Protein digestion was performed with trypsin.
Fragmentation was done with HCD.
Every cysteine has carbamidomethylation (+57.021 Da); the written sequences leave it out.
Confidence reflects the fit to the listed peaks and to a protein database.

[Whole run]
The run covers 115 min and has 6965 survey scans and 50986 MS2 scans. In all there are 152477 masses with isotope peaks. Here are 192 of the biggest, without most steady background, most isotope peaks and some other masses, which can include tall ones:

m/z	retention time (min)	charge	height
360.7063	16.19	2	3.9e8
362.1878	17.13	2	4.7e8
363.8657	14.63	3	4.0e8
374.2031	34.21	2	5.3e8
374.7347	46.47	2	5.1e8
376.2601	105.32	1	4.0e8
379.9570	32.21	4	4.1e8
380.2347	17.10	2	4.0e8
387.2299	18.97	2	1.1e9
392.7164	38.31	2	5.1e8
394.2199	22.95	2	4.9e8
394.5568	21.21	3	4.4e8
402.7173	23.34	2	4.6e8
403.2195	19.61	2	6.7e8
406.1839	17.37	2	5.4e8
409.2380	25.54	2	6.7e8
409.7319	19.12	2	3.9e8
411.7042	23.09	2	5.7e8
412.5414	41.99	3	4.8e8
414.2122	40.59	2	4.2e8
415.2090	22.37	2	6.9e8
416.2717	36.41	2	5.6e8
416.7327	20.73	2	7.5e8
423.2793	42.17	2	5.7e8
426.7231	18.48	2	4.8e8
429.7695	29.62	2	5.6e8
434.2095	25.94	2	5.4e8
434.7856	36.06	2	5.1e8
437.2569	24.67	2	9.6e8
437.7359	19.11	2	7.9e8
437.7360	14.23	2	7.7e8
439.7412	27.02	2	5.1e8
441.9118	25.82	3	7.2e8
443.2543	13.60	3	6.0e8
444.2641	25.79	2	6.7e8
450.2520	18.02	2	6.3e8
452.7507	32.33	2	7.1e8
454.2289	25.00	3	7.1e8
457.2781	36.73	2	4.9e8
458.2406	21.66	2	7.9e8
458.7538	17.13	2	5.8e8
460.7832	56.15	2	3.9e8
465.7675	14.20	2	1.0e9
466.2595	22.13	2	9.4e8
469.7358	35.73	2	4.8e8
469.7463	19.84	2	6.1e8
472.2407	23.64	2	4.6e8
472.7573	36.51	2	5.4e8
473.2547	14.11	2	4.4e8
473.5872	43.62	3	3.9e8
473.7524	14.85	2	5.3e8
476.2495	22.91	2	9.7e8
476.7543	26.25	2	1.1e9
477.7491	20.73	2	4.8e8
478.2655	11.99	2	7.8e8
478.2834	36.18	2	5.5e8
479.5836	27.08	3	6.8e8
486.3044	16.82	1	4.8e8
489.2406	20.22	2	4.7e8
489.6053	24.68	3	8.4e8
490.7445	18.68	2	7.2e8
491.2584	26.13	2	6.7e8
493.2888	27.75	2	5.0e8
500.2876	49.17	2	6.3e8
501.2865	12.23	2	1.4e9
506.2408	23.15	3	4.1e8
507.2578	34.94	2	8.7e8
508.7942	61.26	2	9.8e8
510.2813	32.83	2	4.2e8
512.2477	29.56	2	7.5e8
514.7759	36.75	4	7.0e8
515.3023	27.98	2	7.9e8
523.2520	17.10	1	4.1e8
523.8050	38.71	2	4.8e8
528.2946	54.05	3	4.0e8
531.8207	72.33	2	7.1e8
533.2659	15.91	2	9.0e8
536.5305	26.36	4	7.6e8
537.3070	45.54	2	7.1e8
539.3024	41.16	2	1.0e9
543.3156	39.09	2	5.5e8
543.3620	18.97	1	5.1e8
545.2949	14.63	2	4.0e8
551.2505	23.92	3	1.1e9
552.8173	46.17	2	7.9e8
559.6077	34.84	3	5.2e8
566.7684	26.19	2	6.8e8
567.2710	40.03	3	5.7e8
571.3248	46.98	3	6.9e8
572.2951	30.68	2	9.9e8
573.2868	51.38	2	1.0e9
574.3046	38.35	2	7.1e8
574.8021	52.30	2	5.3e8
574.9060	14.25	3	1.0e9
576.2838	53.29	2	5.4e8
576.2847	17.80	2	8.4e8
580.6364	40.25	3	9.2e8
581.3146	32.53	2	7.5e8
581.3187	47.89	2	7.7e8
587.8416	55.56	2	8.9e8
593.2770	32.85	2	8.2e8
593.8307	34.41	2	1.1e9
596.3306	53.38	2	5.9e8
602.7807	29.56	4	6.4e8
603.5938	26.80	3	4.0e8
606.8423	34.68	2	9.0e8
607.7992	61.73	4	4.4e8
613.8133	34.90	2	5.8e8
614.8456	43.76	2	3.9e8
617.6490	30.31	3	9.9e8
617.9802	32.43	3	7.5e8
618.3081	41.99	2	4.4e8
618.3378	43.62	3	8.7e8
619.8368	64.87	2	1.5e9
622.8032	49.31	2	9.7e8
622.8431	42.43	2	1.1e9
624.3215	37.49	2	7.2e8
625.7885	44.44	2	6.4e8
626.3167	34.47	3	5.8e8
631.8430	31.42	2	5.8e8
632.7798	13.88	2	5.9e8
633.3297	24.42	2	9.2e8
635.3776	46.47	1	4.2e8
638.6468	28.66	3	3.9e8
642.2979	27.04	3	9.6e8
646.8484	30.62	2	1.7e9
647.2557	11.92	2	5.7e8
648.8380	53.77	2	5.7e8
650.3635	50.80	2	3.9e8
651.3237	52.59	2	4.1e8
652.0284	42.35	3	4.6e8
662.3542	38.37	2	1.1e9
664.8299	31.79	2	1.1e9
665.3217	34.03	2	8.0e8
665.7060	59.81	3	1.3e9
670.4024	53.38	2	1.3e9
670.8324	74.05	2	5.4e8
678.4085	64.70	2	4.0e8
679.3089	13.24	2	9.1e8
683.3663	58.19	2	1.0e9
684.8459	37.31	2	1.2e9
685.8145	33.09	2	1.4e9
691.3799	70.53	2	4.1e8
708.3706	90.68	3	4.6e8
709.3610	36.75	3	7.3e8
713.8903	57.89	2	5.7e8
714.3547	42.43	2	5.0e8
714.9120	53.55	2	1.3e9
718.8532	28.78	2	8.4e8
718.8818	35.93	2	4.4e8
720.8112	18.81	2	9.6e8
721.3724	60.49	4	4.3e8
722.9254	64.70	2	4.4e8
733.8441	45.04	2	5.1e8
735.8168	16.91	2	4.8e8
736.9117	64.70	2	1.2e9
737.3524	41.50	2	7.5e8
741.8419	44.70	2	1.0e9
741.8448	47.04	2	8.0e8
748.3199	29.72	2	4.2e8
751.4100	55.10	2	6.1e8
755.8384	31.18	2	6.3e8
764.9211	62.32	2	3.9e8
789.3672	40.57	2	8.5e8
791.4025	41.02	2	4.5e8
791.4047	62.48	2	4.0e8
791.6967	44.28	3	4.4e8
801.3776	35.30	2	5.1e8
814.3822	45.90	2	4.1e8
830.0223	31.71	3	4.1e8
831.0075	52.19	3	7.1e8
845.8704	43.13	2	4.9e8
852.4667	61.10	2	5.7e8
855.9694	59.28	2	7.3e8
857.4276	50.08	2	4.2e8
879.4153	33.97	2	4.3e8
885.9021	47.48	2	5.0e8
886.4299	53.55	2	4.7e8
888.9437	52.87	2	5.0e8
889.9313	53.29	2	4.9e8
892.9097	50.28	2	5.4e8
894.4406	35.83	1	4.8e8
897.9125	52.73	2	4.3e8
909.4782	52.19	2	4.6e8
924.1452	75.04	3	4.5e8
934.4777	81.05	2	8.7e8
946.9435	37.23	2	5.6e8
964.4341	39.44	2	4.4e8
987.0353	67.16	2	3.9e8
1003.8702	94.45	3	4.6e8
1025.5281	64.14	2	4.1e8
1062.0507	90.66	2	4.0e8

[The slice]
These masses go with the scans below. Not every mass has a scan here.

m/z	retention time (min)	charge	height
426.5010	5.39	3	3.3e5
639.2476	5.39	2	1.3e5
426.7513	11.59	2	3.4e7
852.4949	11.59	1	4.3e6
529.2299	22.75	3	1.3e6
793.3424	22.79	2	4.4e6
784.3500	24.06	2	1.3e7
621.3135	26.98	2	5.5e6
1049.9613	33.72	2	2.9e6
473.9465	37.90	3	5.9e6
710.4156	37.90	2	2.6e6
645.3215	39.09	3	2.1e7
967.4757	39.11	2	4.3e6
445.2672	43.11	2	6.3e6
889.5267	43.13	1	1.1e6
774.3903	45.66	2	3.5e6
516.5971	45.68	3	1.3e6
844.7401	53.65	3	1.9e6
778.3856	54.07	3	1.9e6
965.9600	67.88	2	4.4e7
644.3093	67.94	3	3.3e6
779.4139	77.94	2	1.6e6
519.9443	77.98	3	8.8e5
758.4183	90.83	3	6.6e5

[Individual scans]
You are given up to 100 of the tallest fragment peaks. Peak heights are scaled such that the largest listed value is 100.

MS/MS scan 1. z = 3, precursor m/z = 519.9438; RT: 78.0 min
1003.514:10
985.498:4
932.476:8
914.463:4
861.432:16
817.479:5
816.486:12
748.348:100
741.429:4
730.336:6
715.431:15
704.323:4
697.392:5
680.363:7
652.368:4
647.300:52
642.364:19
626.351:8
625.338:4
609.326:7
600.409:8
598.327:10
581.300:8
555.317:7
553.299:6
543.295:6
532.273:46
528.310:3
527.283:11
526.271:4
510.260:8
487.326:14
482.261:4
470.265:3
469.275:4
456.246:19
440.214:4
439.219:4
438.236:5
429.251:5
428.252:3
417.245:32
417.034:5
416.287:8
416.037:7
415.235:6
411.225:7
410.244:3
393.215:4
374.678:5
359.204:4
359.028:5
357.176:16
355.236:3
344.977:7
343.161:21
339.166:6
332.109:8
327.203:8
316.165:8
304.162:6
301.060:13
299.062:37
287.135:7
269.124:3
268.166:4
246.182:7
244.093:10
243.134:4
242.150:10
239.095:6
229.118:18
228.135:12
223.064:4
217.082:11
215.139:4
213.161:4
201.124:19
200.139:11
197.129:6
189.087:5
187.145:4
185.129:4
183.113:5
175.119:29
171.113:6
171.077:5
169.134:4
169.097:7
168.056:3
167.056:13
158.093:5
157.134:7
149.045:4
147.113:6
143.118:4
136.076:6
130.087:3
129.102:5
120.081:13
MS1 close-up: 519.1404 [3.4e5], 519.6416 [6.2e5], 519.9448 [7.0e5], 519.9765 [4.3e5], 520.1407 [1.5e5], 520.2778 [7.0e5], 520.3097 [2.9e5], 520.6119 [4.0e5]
Ranked matches:
- VENLVAAITDDLER [almost certain, 99%]
Peak assignments:
| m/z | ion |
|---|---|
| 748.35 | y6 |
| 647.30 | y5 |
| 532.27 | y4 |
| 417.25 | y3 |
| 175.12 | y1 |
| 343.16 | b3 |
| 456.25 | b4 |
| 201.12 | a2 |
| 229.12 | b2 |
| 861.43 | y7 |
| 357.18 | internal ENL |
| 228.14 | internal NL |
| 217.08 | internal TD |
| 200.14 | internal NL-28 |
| 242.15 | internal VAA |
| 244.09 | internal EN |
| 1003.51 | y9 |
| 626.35 | b6 |
| 332.11 | internal TDD |
| 932.48 | y8 |
| 327.20 | internal NLV |
| 157.13 | internal AI-28 |
| 287.14 | y2-17 |
| 609.33 | b6-17 |
| 555.32 | b5 |
| 680.36 | b7-17 |
| 171.11 | internal VA |
| 304.16 | y2 |
| 339.17 | internal ENL-18 |
| 730.34 | y6-18 |
| 697.39 | b7 |
| 158.09 | y1-17 |
| 189.09 | internal TD-28 |
| 438.24 | b4-18 |
| 374.68 | y6^2 |
| 985.50 | y9-18 |
| 215.14 | internal IT |
| 439.22 | b4-17 |
| 914.46 | y8-18 |
| 243.13 | internal LE |
| 143.12 | internal VA-28 |
| 213.16 | internal LV |
| 185.13 | internal AI |
| 187.15 | internal IT-28 |
| 428.25 | a4 |
| 355.24 | internal LVAA |
Probable co-eluting peptide: VPAFLNVTDIAGLVK, 3+, precursor 519.64. Ions: y1 147.11, b2 197.13, y2 246.18, b3 268.17, b4 415.24, y4 416.29, y5 487.33, y6 600.41, b6 642.36, y7 715.43, b7 741.43, y8 816.49

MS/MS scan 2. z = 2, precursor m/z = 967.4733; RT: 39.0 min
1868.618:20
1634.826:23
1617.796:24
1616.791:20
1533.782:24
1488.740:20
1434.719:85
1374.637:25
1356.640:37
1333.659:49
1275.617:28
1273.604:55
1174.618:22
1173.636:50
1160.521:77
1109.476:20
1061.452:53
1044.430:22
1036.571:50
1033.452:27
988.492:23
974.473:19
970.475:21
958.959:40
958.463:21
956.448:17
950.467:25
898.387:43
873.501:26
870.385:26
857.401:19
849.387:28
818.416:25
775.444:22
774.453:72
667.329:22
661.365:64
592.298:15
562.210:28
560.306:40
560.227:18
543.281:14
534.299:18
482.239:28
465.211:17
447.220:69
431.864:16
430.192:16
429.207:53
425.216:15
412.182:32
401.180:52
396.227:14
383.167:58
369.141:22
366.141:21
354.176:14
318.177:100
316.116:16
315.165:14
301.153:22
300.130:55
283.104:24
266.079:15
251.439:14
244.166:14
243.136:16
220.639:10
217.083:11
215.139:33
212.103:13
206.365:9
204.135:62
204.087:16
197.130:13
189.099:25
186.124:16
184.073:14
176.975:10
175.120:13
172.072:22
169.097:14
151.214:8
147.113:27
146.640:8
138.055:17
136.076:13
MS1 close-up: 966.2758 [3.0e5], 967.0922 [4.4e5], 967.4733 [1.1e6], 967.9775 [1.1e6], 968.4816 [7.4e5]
Ranked matches:
- NGQTVTCHYVLTLENGK [almost certain, 98%]
Peak assignments:
| m/z | ion |
|---|---|
| 318.18 | y3 |
| 1434.72 | y12 |
| 1160.52 | b10 |
| 447.22 | y4 |
| 204.14 | y2 |
| 383.17 | b4-18 |
| 1273.60 | b11 |
| 300.13 | b3 |
| 429.21 | y4-18 |
| 1061.45 | b9 |
| 401.18 | b4 |
| 1173.64 | y10 |
| 1036.57 | y9 |
| 1333.66 | y11 |
| 898.39 | b8 |
| 560.31 | y5 |
| 958.96 | prec-17^2 |
| 1356.64 | b12-18 |
| 215.14 | internal LT |
| 482.24 | b5-18 |
| 562.21 | internal TCHY |
| 147.11 | y1 |
| 1033.45 | a9 |
| 873.50 | y8 |
| 1374.64 | b12 |
| 1533.78 | y13 |
| 283.10 | b3-17 |
| 1617.80 | y14-17 |
| 1634.83 | y14 |
| 301.15 | y3-17 |
| 1044.43 | b9-17 |
| 172.07 | b2 |
| 667.33 | y11^2 |
| 958.46 | prec-18^2 |
| 1616.79 | b14 |
| 857.40 | b15-17^2 |
| 560.23 | internal CHYV |
| 243.14 | internal LE |
| 186.12 | y2-18 |
| 430.19 | y4-17 |
| 543.28 | y5-17 |
| 197.13 | internal LT-18 |
| 136.08 | imm. Y |

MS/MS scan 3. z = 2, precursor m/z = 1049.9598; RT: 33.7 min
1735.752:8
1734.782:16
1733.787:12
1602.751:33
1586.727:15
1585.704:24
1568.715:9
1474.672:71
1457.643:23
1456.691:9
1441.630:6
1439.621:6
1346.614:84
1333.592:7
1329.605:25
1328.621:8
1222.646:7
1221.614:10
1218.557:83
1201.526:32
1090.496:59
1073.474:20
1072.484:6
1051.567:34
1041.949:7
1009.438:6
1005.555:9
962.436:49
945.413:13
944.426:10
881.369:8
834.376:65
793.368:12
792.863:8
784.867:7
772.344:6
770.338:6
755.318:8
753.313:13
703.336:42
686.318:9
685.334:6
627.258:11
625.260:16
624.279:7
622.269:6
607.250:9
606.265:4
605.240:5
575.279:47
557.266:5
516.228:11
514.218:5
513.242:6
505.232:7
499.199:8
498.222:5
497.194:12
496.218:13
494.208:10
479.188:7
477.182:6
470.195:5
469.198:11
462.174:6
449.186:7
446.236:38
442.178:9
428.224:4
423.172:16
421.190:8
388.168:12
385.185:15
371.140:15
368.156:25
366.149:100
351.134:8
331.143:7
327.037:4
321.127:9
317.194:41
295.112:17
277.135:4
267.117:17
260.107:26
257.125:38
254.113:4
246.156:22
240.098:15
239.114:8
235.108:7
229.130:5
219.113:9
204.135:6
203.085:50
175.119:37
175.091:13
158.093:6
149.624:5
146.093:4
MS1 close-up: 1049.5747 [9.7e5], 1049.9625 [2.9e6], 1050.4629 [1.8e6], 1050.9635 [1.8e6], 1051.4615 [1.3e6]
Ranked matches:
- MAYMQQQQQQMQEEAAR [almost certain, 99%]
Peak assignments:
| m/z | ion |
|---|---|
| 366.15 | b3 |
| 1346.61 | y11 |
| 1218.56 | y10 |
| 1474.67 | y12 |
| 834.38 | y7 |
| 1090.50 | y9 |
| 203.09 | b2 |
| 962.44 | y8 |
| 575.28 | y5 |
| 703.34 | y6 |
| 317.19 | y3 |
| 257.13 | internal QQ |
| 446.24 | y4 |
| 175.12 | y1 |
| 1201.53 | y10-17 |
| 260.11 | internal MQ |
| 1585.70 | y13-17 |
| 1457.64 | y12-17 |
| 246.16 | y2 |
| 1073.47 | y9-17 |
| 267.12 | internal YM-28 |
| 295.11 | internal YM |
| 1734.78 | y14 M+1 |
| 423.17 | internal YMQ |
| 385.19 | internal QQQ |
| 175.09 | a2 |
| 945.41 | y8-17 |
| 753.31 | b6 |
| 497.19 | b4 |
| 388.17 | internal MQQ |
| 1733.79 | y14 |
| 793.37 | y13-18^2 M+1 |
| 516.23 | internal MQQQ |
| 469.20 | a4 |
| 494.21 | internal AYMQ |
| 944.43 | y8-18 |
| 686.32 | y6-17 |
| 881.37 | b7 |
| 792.86 | y13-18^2 |
| 235.11 | internal AY |
| 513.24 | internal QQQQ |
| 1072.48 | y9-18 |
| 158.09 | y1-17 |
| 685.33 | y6-18 |
| 557.27 | y5-18 |
| 229.13 | y2-17 |
| 428.22 | y4-18 |

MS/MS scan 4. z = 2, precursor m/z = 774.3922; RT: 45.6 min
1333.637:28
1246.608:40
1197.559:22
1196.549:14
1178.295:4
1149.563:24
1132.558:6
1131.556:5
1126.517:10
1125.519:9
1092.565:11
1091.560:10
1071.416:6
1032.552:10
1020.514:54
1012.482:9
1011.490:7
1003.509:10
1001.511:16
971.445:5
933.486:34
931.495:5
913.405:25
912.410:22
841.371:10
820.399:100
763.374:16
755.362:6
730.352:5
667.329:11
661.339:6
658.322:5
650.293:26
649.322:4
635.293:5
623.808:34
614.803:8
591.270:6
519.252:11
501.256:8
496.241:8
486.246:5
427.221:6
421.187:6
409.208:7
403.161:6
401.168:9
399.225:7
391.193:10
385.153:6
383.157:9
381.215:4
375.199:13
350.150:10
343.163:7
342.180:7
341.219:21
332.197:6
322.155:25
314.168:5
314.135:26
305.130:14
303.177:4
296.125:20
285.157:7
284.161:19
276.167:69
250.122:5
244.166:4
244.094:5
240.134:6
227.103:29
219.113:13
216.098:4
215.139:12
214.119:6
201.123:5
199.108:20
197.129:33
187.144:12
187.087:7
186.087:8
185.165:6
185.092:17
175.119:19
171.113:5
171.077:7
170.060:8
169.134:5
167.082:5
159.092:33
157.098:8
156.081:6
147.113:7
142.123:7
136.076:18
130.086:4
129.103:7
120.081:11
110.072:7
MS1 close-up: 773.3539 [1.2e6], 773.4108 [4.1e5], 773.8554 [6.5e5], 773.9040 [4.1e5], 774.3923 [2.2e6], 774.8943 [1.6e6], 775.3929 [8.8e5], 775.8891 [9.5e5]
Ranked matches:
- LTSPESLGLMQDTR [almost certain, 99%]
Peak assignments:
| m/z | ion |
|---|---|
| 820.40 | y7 |
| 276.17 | y2 |
| 1020.51 | y9 |
| 1246.61 | y11 |
| 623.81 | y11^2 |
| 933.49 | y8 |
| 197.13 | b2-18 |
| 227.10 | internal PE |
| 1333.64 | y12 |
| 314.14 | internal SPE |
| 650.29 | y5 |
| 1149.56 | y10 |
| 199.11 | internal PE-28 |
| 296.13 | internal SPE-18 |
| 284.16 | b3-18 |
| 175.12 | y1 |
| 185.09 | internal SP |
| 763.37 | y6 |
| 215.14 | b2 |
| 187.14 | a2 |
| 519.25 | y4 |
| 667.33 | y12^2 |
| 391.19 | y3 |
| 401.17 | internal SPES |
| 614.80 | y11-18^2 |
| 157.10 | internal SP-28 |
| 399.23 | b4 |
| 427.22 | internal PESL |
| 1132.56 | y10-18 M+1 |
| 244.09 | internal QD |
| 171.11 | internal LG |
| 201.12 | internal SL |
| 1131.56 | y10-18 |
| 167.08 | internal SP-18 |
| 658.32 | y12-18^2 |
| 216.10 | internal QD-28 |
| 381.22 | b4-18 |
Probable co-eluting peptide: WYANVASYTDAER, 2+, precursor 773.35. Ions: b2 350.15, y3 375.20, b3 421.19, y5 591.27, y7 841.37, y8 912.41, y10 1125.52, y11 1196.55

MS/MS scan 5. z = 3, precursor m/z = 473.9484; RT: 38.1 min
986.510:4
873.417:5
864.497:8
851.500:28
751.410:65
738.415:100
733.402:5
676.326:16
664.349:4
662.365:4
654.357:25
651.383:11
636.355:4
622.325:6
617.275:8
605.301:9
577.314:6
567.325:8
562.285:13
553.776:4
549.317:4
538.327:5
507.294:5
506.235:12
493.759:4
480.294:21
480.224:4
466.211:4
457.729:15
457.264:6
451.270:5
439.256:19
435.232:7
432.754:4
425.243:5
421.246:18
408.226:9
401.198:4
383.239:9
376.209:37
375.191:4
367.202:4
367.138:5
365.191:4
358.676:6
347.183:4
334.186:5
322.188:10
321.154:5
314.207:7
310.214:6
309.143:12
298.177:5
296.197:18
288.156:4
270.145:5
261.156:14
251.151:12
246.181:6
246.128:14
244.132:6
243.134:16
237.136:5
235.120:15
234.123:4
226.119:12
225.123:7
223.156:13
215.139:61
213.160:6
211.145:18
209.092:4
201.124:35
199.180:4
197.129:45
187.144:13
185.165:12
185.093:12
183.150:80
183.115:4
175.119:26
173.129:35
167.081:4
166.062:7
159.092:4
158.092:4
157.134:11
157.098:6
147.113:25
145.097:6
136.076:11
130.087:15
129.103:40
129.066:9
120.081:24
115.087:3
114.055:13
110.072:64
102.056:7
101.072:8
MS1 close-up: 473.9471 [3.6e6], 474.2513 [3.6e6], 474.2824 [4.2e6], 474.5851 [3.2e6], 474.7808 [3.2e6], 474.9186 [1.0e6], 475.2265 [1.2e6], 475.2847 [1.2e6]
Ranked matches:
- EIITVLPSSPHVK [almost certain, 99%]
Peak assignments:
| m/z | ion |
|---|---|
| 751.41 | y7 |
| 110.07 | imm. H |
| 215.14 | a2 |
| 129.10 | y1-18 |
| 376.21 | y7^2 |
| 147.11 | y1 |
| 654.36 | y6 |
| 480.29 | y4 |
| 439.26 | b4-18 |
| 296.20 | internal ITV-18 |
| 243.13 | b2 |
| 130.09 | y1-17 |
| 506.24 | internal PSSPH |
| 605.30 | internal PSSPHV |
| 383.24 | y3 |
| 567.33 | y5 |
| 864.50 | y8 |
| 314.21 | internal ITV |
| 102.06 | a1 |
| 225.12 | b2-18 |
| 310.21 | internal VLP |
| 457.26 | b4 |
| 246.18 | y2 |
| 538.33 | b5-18 |
| 298.18 | internal LPS |
| 733.40 | y7-18 |
| 334.19 | internal PHV |
| 432.75 | y8^2 |
| 549.32 | y5-18 |
| 367.20 | y7-18^2 |

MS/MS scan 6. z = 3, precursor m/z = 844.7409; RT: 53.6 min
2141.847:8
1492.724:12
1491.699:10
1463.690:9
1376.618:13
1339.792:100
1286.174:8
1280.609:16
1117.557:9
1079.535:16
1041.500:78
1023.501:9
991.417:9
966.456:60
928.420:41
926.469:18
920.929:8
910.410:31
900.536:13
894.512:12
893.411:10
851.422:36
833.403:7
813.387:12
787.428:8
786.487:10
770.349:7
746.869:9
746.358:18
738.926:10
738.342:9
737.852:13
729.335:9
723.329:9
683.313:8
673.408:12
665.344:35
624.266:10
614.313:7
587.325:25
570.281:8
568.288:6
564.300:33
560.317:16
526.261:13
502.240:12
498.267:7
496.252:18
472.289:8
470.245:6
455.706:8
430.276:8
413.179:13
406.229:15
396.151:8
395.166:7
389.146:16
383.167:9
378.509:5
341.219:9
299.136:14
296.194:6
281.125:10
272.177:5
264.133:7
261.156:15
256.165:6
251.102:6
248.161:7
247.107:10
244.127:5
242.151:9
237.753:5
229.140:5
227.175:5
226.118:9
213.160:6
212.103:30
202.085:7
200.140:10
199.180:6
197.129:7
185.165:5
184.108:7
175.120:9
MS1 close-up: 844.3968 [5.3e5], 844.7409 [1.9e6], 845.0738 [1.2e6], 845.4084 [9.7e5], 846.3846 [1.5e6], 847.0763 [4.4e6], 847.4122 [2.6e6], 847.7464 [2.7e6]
Ranked matches:
- DPFSVHSSAIPNSNIDWTGTGTTK [almost certain, 99%]
Peak assignments:
| m/z | ion |
|---|---|
| 1041.50 | b10 |
| 966.46 | y9 |
| 928.42 | b9 |
| 851.42 | y8 |
| 665.34 | y7 |
| 564.30 | y6 |
| 910.41 | b9-18 |
| 746.36 | y14^2 |
| 1280.61 | y12 |
| 1079.54 | y10 |
| 406.23 | y4 |
| 299.14 | internal PNS |
| 526.26 | internal PNSNI |
| 737.85 | y14-17^2 |
| 413.18 | internal PNSN |
| 1491.70 | y14 |
| 281.13 | internal PNS-18 |
| 1023.50 | b10-18 |
| 383.17 | internal HSSA |
| 683.31 | b6 |
| 455.71 | b9-18^2 |
| 833.40 | y8-18 |
| 770.35 | b7 |
| 248.16 | y2 |
| 568.29 | internal PFSVH |

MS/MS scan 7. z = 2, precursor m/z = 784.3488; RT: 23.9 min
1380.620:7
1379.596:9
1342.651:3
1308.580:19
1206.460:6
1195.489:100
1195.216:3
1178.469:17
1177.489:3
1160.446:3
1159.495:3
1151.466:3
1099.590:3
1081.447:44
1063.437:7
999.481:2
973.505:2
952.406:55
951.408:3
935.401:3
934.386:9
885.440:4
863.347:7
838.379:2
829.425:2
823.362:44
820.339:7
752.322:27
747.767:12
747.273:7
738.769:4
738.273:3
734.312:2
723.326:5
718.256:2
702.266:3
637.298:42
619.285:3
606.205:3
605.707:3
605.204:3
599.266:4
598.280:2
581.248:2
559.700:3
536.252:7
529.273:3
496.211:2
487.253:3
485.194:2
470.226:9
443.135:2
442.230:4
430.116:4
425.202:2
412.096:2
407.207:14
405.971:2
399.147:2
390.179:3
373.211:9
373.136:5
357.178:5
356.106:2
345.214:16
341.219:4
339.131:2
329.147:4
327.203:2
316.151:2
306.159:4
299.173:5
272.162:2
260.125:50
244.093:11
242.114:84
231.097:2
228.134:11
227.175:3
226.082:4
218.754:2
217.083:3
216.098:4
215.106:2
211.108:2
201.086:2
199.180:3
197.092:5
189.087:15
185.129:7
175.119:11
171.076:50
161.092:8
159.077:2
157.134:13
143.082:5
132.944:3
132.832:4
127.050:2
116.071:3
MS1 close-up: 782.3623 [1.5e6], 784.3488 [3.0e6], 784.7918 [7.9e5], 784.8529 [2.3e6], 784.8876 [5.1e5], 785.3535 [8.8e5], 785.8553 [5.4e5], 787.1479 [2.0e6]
Ranked matches:
- TSAINEEADTETMR [almost certain, 99%]
Peak assignments:
| m/z | ion |
|---|---|
| 1195.49 | y10 |
| 242.11 | b3-18 |
| 952.41 | y8 |
| 260.13 | b3 |
| 171.08 | b2-18 |
| 1081.45 | y9 |
| 823.36 | y7 |
| 637.30 | y5 |
| 752.32 | y6 |
| 1308.58 | y11 |
| 1178.47 | y10-17 |
| 345.21 | a4 |
| 189.09 | b2 |
| 407.21 | y3 |
| 157.13 | internal AI-28 |
| 175.12 | y1 |
| 244.09 | internal NE |
| 228.13 | internal IN |
| 373.21 | b4 |
| 470.23 | b5-17 |
| 934.39 | y8-18 |
| 161.09 | a2 |
| 536.25 | y4 |
| 185.13 | internal AI |
| 1063.44 | y9-18 |
| 373.14 | internal NEE |
| 299.17 | internal AIN |
| 357.18 | internal INE |
| 306.16 | y2 |
| 216.10 | internal NE-28 |
| 226.08 | internal NE-18 |
| 599.27 | b6-17 |
| 217.08 | internal DT |
| 1177.49 | y10-18 |
| 390.18 | y3-17 |
| 619.29 | y5-18 |
| 487.25 | b5 |
| 598.28 | b6-18 |
| 159.08 | internal SA |
| 272.16 | internal SAI |
| 734.31 | y6-18 |
| 231.10 | internal TE |
| 201.09 | internal EA |

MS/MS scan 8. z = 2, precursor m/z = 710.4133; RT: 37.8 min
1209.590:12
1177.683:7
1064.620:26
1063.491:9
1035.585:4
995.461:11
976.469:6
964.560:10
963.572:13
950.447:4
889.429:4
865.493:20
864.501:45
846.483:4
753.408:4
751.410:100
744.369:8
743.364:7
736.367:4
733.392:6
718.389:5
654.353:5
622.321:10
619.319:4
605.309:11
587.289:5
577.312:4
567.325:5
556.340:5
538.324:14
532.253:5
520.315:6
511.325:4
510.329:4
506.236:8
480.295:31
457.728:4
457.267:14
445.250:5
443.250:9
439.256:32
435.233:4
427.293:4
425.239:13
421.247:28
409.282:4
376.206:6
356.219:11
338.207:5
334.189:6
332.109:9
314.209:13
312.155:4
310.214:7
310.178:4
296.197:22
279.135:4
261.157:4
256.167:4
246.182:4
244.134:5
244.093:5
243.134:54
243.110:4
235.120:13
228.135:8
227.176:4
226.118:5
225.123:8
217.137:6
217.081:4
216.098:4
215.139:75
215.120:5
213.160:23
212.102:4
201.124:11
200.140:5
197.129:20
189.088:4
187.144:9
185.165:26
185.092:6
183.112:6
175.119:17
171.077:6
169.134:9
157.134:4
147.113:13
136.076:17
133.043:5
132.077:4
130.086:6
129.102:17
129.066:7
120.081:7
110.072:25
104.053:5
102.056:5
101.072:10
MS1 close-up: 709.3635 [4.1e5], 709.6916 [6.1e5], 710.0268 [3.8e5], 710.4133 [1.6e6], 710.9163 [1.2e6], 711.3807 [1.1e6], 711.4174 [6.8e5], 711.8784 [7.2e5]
The same neutral mass as scan 5, at another charge and at about the same time. The peaks in common include that scan's y1, y2, y4, y5, y6, y7, y7^2 and y8.
Ranked matches:
- EIITVLPSSPHVK [almost certain, 99%]
Peak assignments:
| m/z | ion |
|---|---|
| 751.41 | y7 |
| 215.14 | a2 |
| 243.13 | b2 |
| 864.50 | y8 |
| 439.26 | b4-18 |
| 480.30 | y4 |
| 1064.62 | y10 |
| 110.07 | imm. H |
| 129.10 | y1-18 |
| 538.32 | b5-18 |
| 457.27 | b4 |
| 963.57 | y9 |
| 147.11 | y1 |
| 235.12 | internal PH |
| 356.22 | b3 |
| 201.12 | internal TV |
| 605.31 | internal PSSPHV |
| 506.24 | internal PSSPH |
| 225.12 | b2-18 |
| 1177.68 | y11 |
| 310.21 | internal VLP |
| 334.19 | internal PHV |
| 183.11 | internal TV-18 |
| 185.09 | internal PS |
| 130.09 | y1-17 |
| 376.21 | y7^2 |
| 733.39 | y7-18 |
| 338.21 | b3-18 |
| 556.34 | b5 |
| 567.33 | y5 |
| 102.06 | a1 |
| 654.35 | y6 |
| 846.48 | y8-18 |
| 227.18 | internal II |
| 246.18 | y2 |
Probable co-eluting peptide: IVTIMQNPSQYK, 2+, precursor 711.38. Ions: b2 213.16, y2 310.18, b3 314.21, b4 427.29, y5 622.32, y6 736.37, y8 995.46, y10 1209.59

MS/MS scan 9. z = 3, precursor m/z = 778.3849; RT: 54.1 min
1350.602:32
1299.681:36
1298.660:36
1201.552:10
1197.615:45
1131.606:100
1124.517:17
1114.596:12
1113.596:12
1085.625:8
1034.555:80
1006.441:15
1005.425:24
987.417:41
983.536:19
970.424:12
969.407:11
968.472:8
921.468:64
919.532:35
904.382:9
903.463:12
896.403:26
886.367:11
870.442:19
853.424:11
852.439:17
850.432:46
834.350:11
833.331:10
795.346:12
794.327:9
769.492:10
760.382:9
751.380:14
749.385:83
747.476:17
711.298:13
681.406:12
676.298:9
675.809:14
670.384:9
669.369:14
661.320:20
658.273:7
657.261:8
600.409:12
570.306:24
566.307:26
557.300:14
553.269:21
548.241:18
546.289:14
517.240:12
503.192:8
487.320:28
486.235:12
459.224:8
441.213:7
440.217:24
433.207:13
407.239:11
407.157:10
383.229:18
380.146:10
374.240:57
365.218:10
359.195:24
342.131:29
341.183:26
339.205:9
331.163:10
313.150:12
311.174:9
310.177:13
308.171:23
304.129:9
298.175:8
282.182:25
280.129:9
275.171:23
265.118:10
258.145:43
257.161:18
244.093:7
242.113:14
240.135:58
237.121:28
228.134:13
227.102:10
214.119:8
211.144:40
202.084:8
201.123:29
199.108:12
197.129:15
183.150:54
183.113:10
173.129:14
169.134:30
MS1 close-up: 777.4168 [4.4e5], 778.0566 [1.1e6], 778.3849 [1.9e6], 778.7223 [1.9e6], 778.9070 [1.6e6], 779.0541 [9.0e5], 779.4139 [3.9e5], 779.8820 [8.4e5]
Ranked matches:
- VHAVYVSNLPEDITDEEFQK [highly likely, 90%]
Peak assignments:
| m/z | ion |
|---|---|
| 258.15 | y2-17 |
| 1350.60 | y11 |
| 896.40 | y7 |
| 570.31 | b5 |
| 275.17 | y2 |
| 308.17 | b3 |
| 983.54 | b9 |
| 870.44 | b8 |
| 257.16 | y2-18 |
| 1124.52 | y9 |
| 852.44 | b8-18 |
| 669.37 | b6 |
| 675.81 | y11^2 |
| 795.35 | y6 |
| 407.24 | b4 |
| 853.42 | b8-17 |
Probable co-eluting peptide: TGTAWGSGDATPVPLATPVNEYK, 3+, precursor 778.05. Ions: y2 310.18, b4 331.16, b5 517.24, y6 749.39, y7 850.43, b10 904.38, y8 921.47, b11 1005.43, y9 1034.56, y10 1131.61, b13 1201.55

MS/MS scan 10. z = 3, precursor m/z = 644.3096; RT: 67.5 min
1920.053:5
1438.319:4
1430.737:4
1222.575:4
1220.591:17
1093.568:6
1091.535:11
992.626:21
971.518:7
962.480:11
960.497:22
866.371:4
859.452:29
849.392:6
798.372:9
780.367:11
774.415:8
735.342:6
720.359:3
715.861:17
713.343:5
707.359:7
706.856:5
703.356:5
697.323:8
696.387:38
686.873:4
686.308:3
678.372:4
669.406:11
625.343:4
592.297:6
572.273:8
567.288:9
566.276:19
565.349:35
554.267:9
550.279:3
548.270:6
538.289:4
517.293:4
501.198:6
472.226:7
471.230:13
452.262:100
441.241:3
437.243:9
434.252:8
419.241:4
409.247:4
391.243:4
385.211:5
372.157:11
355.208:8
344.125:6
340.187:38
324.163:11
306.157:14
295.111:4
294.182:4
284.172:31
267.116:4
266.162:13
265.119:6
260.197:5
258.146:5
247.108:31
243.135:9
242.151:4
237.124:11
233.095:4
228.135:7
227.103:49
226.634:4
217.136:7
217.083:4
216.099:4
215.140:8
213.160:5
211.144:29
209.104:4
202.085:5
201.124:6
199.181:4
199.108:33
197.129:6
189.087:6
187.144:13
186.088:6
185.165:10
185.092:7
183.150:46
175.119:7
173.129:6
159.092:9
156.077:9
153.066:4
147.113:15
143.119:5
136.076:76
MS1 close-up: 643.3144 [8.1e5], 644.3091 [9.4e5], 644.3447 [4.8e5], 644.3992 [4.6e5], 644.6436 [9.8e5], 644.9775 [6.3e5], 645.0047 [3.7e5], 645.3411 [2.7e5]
Ranked matches:
- [Gln->pyro-Glu]-QYPEPIEMTYMLPAHK [almost certain, 99%]
Peak assignments:
| m/z | ion |
|---|---|
| 452.26 | y4 |
| 136.08 | imm. Y |
| 227.10 | internal PE |
| 183.15 | internal PI-28 |
| 696.39 | y6 |
| 340.19 | y6-17^2 |
| 565.35 | y5 |
| 199.11 | internal PE-28 |
| 247.11 | a2 |
| 284.17 | y2 |
| 211.14 | internal PI |
| 859.45 | y7 |
| 960.50 | y8 |
| 715.86 | y12^2 |
| 1220.59 | y10 |
| 147.11 | y1 |
| 306.16 | internal PAH |
| 266.16 | y2-18 |
| 471.23 | internal PIEM |
| 372.16 | b3 |
| 1091.54 | y9 |
| 237.12 | internal TY-28 |
| 437.24 | internal PEPI |
| 243.14 | internal IE |
| 572.27 | internal PIEMT |
| 434.25 | y4-18 |
| 215.14 | internal IE-28 |
| 697.32 | internal PEPIEM |
| 355.21 | y3 |
| 707.36 | y12-17^2 |
| 501.20 | b4 |
| 265.12 | internal TY |
| 735.34 | internal PIEMTY |
| 706.86 | y12-18^2 |
| 233.10 | internal MT |
| 267.12 | internal YM-28 |
| 209.10 | internal AH |
| 226.63 | y4^2 |
| 1430.74 | y12 |
| 295.11 | internal YM |
| 419.24 | internal LPAH |

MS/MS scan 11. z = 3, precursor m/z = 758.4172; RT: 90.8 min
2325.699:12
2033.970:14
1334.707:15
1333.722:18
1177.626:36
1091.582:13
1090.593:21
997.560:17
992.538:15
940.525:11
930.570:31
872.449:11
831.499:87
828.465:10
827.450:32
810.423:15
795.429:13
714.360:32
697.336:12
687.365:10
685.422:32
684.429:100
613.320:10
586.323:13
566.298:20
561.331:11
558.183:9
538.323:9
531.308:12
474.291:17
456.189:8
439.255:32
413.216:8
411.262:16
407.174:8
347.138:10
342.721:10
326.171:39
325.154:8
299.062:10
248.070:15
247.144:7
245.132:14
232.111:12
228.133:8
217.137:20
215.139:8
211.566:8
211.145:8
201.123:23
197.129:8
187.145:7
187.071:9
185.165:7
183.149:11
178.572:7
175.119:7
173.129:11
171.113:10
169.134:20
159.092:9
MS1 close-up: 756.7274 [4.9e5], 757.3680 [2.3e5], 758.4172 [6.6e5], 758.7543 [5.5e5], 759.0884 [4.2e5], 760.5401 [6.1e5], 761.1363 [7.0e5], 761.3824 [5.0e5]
Ranked matches:
- IMNGGLAGIIGVSCVFPIDLVK [almost certain, 99%]
Peak assignments:
| m/z | ion |
|---|---|
| 684.43 | y6 |
| 831.50 | y7 |
| 326.17 | internal PID |
| 1177.63 | y10 |
| 439.26 | internal PIDL |
| 827.45 | b9 |
| 714.36 | b8 |
| 930.57 | y8 |
| 1090.59 | y9 |
| 217.14 | a2 |
| 1333.72 | y12 |
| 474.29 | y4 |
| 997.56 | b11 |
| 810.42 | b9-17 |
| 248.07 | internal SC |
| 245.13 | b2 |
| 697.34 | b8-17 |
| 183.15 | internal PI-28 |
| 940.53 | b10 |
| 342.72 | y6^2 |
| 347.14 | internal VSC |
| 171.11 | internal GL |
| 538.32 | internal PIDLV |
| 211.15 | internal PI |
| 456.19 | b5-17 |
| 228.13 | internal GGL |
| 407.17 | internal CVF |
| 247.14 | internal VF |

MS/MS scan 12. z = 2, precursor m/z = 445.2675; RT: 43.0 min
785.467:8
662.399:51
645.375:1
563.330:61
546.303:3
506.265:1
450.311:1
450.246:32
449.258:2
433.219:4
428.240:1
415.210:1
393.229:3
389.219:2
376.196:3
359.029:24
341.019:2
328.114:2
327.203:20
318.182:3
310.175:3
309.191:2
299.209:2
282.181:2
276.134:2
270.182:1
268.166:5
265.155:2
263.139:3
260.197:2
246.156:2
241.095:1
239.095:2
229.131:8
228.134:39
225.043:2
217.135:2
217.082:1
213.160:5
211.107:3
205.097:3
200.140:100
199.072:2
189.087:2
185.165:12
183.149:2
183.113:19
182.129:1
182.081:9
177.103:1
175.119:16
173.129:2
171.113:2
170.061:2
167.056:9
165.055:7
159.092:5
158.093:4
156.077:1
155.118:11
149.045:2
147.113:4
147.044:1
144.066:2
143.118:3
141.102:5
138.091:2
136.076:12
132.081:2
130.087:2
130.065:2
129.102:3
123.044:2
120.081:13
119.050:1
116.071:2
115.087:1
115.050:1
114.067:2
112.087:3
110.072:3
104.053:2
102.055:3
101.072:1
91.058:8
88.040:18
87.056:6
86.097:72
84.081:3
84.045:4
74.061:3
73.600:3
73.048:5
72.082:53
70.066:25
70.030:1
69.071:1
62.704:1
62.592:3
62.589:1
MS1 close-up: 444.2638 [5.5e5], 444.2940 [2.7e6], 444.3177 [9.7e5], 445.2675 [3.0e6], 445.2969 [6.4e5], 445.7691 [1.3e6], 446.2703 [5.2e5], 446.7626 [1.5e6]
Ranked matches:
- NLVIGFAR [almost certain, 99%]
Peak assignments:
| m/z | ion |
|---|---|
| 200.14 | a2 |
| 86.10 | imm. L/I |
| 563.33 | y5 |
| 72.08 | imm. V |
| 662.40 | y6 |
| 228.13 | b2 |
| 450.25 | y4 |
| 327.20 | b3 |
| 175.12 | y1 |
| 120.08 | imm. F |
| 185.17 | internal LV-28 |
| 229.13 | y2-17 |
| 87.06 | a1 |
| 213.16 | internal LV |
| 433.22 | y4-17 |
| 158.09 | y1-17 |
| 546.30 | y5-17 |
| 310.18 | b3-17 |
| 393.23 | y3 |
| 205.10 | internal GF |
| 143.12 | internal IG-28 |
| 376.20 | y3-17 |
| 112.09 | imm. R-17 |
| 318.18 | internal IGF |
| 211.11 | b2-17 |
| 276.13 | internal GFA |
| 309.19 | b3-18 |
| 246.16 | y2 |
| 299.21 | a3 |
| 389.22 | internal IGFA |
| 171.11 | internal IG |
| 645.38 | y6-17 |
| 177.10 | internal GF-28 |
| 270.18 | internal VIG |

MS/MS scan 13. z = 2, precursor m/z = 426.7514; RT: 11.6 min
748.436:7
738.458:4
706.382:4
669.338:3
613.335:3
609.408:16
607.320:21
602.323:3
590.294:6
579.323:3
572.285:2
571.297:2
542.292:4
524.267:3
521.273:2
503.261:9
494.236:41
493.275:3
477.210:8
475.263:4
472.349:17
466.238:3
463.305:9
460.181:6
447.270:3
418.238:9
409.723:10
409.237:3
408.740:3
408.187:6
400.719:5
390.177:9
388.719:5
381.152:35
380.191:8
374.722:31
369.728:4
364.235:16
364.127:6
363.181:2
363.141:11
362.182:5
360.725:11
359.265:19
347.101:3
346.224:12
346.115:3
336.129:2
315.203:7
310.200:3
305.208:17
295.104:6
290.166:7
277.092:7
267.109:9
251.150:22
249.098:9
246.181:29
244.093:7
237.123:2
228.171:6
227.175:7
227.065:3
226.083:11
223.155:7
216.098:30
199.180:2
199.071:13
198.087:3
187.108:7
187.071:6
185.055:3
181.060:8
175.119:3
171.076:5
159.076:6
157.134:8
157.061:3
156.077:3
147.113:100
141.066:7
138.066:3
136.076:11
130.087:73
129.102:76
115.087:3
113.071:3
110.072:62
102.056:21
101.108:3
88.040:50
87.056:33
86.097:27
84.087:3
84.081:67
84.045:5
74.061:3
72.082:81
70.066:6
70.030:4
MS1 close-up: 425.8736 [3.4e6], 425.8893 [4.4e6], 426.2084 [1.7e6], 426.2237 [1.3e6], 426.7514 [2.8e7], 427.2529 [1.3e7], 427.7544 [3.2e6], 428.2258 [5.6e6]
Ranked matches:
- NEHLIVK [almost certain, 99%]
Peak assignments:
| m/z | ion |
|---|---|
| 147.11 | y1 |
| 72.08 | imm. V |
| 129.10 | y1-18 |
| 130.09 | y1-17 |
| 84.08 | imm. K-17 |
| 110.07 | imm. H |
| 494.24 | b4 |
| 381.15 | b3 |
| 87.06 | a1 |
| 216.10 | a2 |
| 246.18 | y2 |
| 86.10 | imm. L/I |
| 251.15 | internal HL |
| 102.06 | imm. E |
| 607.32 | b5 |
| 359.27 | y3 |
| 472.35 | y4 |
| 305.21 | y5^2 |
| 609.41 | y5 |
| 364.24 | internal HLI |
| 360.73 | y6-18^2 |
| 226.08 | b2-18 |
| 363.14 | b3-18 |
| 418.24 | prec-17^2 |
| 463.31 | internal HLIV |
| 249.10 | internal EH-18 |
| 267.11 | internal EH |
| 380.19 | internal EHL |
| 477.21 | b4-17 |
| 223.16 | internal HL-28 |
| 244.09 | b2 |
| 227.18 | internal LI |
| 228.17 | y2-18 |
| 590.29 | b5-17 |
| 364.13 | b3-17 |
| 84.05 | imm. E-18 |
| 362.18 | internal EHL-18 |
| 706.38 | b6 |
| 369.73 | y6^2 |
| 738.46 | y6 |
| 466.24 | a4 |
| 101.11 | imm. K |
| 227.07 | b2-17 |
| 579.32 | a5 |
| 493.28 | internal EHLI |
| 199.18 | internal LI-28 |

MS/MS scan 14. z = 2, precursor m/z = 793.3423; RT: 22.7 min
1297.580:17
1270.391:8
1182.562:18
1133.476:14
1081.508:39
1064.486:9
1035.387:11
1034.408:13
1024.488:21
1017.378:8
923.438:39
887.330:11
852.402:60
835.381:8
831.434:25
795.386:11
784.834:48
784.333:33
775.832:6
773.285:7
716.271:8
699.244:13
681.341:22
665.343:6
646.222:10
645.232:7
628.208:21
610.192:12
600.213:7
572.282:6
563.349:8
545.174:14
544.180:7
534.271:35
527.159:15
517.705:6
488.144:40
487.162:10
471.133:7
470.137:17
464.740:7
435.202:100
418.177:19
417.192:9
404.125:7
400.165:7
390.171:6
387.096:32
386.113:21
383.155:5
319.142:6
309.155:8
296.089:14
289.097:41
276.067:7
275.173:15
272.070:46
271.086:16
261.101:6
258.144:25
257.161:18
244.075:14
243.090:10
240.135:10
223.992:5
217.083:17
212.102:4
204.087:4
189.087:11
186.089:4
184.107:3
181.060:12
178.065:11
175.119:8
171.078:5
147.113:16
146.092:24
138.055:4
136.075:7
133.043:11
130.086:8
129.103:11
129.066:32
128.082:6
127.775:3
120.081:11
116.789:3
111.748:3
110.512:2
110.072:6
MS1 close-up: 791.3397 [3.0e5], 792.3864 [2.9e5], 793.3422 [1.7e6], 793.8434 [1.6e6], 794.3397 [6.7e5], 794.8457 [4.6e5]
Ranked matches:
- QCDTGTAGNFVCQK [almost certain, 99%]
Peak assignments:
| m/z | ion |
|---|---|
| 435.20 | y3 |
| 852.40 | y7 |
| 784.83 | prec-17^2 |
| 272.07 | b2-17 |
| 289.10 | b2 |
| 488.14 | b4-17 |
| 1081.51 | y10 |
| 923.44 | y8 |
| 534.27 | y4 |
| 784.33 | prec-18^2 |
| 387.10 | b3-17 |
| 129.07 | internal AG |
| 258.14 | y2-17 |
| 681.34 | y5 |
| 1024.49 | y9 |
| 386.11 | b3-18 |
| 418.18 | y3-17 |
| 257.16 | y2-18 |
| 1182.56 | y11 |
| 1297.58 | y12 |
| 217.08 | internal DT |
| 271.09 | b2-18 |
| 147.11 | y1 |
| 275.17 | y2 |
| 545.17 | b5-17 |
| 1133.48 | b11-18 |
| 1034.41 | b10-18 |
| 129.10 | y1-18 |
| 1035.39 | b10-17 |
| 120.08 | imm. F |
| 189.09 | internal DT-28 |
| 887.33 | b9-18 |
| 795.39 | y6 |
| 133.04 | imm. C(cam) |
| 646.22 | b6-17 |
| 487.16 | b4-18 |
| 1064.49 | y10-17 |
| 417.19 | y3-18 |
| 835.38 | y7-17 |
| 716.27 | b7-18 |
| 130.09 | y1-17 |
| 645.23 | b6-18 |
| 773.29 | b8-18 |
| 544.18 | b5-18 |
| 404.13 | b3 |
| 276.07 | internal CD |
| 261.10 | a2 |
| 319.14 | internal GNF |

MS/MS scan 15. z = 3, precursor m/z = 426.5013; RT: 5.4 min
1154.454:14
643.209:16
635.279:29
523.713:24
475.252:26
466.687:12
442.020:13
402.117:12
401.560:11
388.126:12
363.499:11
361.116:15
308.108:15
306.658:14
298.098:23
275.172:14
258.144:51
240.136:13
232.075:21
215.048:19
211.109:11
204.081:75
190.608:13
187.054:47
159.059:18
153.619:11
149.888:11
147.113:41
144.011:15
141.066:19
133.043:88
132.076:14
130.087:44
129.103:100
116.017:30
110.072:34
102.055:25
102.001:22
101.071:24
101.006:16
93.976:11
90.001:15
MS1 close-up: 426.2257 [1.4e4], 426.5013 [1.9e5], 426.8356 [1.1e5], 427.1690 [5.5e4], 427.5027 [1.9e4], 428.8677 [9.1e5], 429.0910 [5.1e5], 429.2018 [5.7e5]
Ranked matches:
- CANCHCAEQK [almost certain, 99%]
Peak assignments:
| m/z | ion |
|---|---|
| 129.10 | y1-18 |
| 133.04 | a1 |
| 204.08 | a2 |
| 258.14 | y2-17 |
| 130.09 | y1-17 |
| 147.11 | y1 |
| 110.07 | imm. H |
| 635.28 | y5 |
| 475.25 | y4 |
| 102.06 | imm. E |
| 101.07 | imm. Q |
| 523.71 | y8^2 |
| 298.10 | internal CH |
| 232.08 | b2 |
| 643.21 | b5 |
| 361.12 | internal CAE |
| 275.17 | y2 |
| 466.69 | y7^2 |

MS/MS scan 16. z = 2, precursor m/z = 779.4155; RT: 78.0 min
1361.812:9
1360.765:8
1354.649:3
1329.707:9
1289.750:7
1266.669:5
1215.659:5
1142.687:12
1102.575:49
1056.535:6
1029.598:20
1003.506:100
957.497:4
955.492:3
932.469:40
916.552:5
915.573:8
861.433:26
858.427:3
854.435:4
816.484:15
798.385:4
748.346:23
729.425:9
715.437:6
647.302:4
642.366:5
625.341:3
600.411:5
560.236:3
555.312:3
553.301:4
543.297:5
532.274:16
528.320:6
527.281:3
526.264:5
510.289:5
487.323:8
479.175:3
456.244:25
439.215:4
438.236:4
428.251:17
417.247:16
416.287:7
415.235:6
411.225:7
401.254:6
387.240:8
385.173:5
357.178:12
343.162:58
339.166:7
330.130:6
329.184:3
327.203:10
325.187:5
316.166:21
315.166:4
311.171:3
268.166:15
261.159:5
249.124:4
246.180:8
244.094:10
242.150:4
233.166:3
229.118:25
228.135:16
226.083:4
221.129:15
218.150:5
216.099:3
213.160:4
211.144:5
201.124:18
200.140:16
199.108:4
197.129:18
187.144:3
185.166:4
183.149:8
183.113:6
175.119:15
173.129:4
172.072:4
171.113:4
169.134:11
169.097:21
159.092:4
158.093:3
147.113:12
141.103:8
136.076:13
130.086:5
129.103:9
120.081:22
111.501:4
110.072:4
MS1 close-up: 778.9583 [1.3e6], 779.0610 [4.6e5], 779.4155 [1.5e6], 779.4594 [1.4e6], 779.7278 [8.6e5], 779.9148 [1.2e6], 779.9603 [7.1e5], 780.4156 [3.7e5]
Same neutral mass as scan 1, in a different charge state and at about the same time. Shared peaks include scan 1's y1, y3, y4, y5, y6, y7, y8 and y9.
Ranked matches:
- VENLVAAITDDLER [highly likely, 90%]
Peak assignments:
| m/z | ion |
|---|---|
| 1003.51 | y9 |
| 343.16 | b3 |
| 1102.58 | y10 |
| 932.47 | y8 |
| 861.43 | y7 |
| 456.24 | b4 |
| 229.12 | b2 |
| 748.35 | y6 |
| 201.12 | a2 |
| 428.25 | a4 |
| 228.14 | internal NL |
| 200.14 | internal NL-28 |
| 532.27 | y4 |
| 417.25 | y3 |
| 175.12 | y1 |
| 357.18 | internal ENL |
| 327.20 | internal NLV |
| 244.09 | internal EN |
| 1329.71 | y12 |
| 339.17 | internal ENL-18 |
| 1215.66 | y11 |
| 171.11 | internal VA |
| 226.08 | internal EN-18 |
| 213.16 | internal LV |
| 242.15 | internal VAA |
| 438.24 | b4-18 |
| 315.17 | a3 |
| 439.22 | b4-17 |
| 185.17 | internal LV-28 |
| 647.30 | y5 |
| 216.10 | internal EN-28 |
| 158.09 | y1-17 |
| 555.31 | b5 |
Probable co-eluting peptide: VPAFLNVTDIAGLVK, 2+, precursor 778.96. Ions: y1 147.11, b2 197.13, y2 246.18, b3 268.17, b4 415.24, y4 416.29, y5 487.32, b5 528.32, y6 600.41, b6 642.37, y7 715.44, y8 816.48, y10 1029.60, y11 1142.69, y12 1289.75

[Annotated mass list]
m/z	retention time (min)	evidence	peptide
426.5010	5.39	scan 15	CANCHCAEQK
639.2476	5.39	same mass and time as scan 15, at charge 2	CANCHCAEQK
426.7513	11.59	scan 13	NEHLIVK
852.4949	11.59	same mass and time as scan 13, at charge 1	NEHLIVK
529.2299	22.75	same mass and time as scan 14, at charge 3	QCDTGTAGNFVCQK
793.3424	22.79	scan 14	QCDTGTAGNFVCQK
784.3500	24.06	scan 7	TSAINEEADTETMR
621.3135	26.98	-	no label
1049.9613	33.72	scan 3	MAYMQQQQQQMQEEAAR
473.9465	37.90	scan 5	EIITVLPSSPHVK
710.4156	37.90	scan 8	EIITVLPSSPHVK
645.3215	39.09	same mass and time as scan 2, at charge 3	NGQTVTCHYVLTLENGK
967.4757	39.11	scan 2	NGQTVTCHYVLTLENGK
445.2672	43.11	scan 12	NLVIGFAR
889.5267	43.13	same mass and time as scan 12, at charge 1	NLVIGFAR
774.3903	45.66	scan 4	LTSPESLGLMQDTR
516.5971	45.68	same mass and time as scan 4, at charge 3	LTSPESLGLMQDTR
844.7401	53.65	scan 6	DPFSVHSSAIPNSNIDWTGTGTTK
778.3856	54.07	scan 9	VHAVYVSNLPEDITDEEFQK
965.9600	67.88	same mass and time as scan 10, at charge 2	[Gln->pyro-Glu]-QYPEPIEMTYMLPAHK
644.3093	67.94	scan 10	[Gln->pyro-Glu]-QYPEPIEMTYMLPAHK
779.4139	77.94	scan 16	VENLVAAITDDLER
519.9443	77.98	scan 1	VENLVAAITDDLER
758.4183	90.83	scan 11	IMNGGLAGIIGVSCVFPIDLVK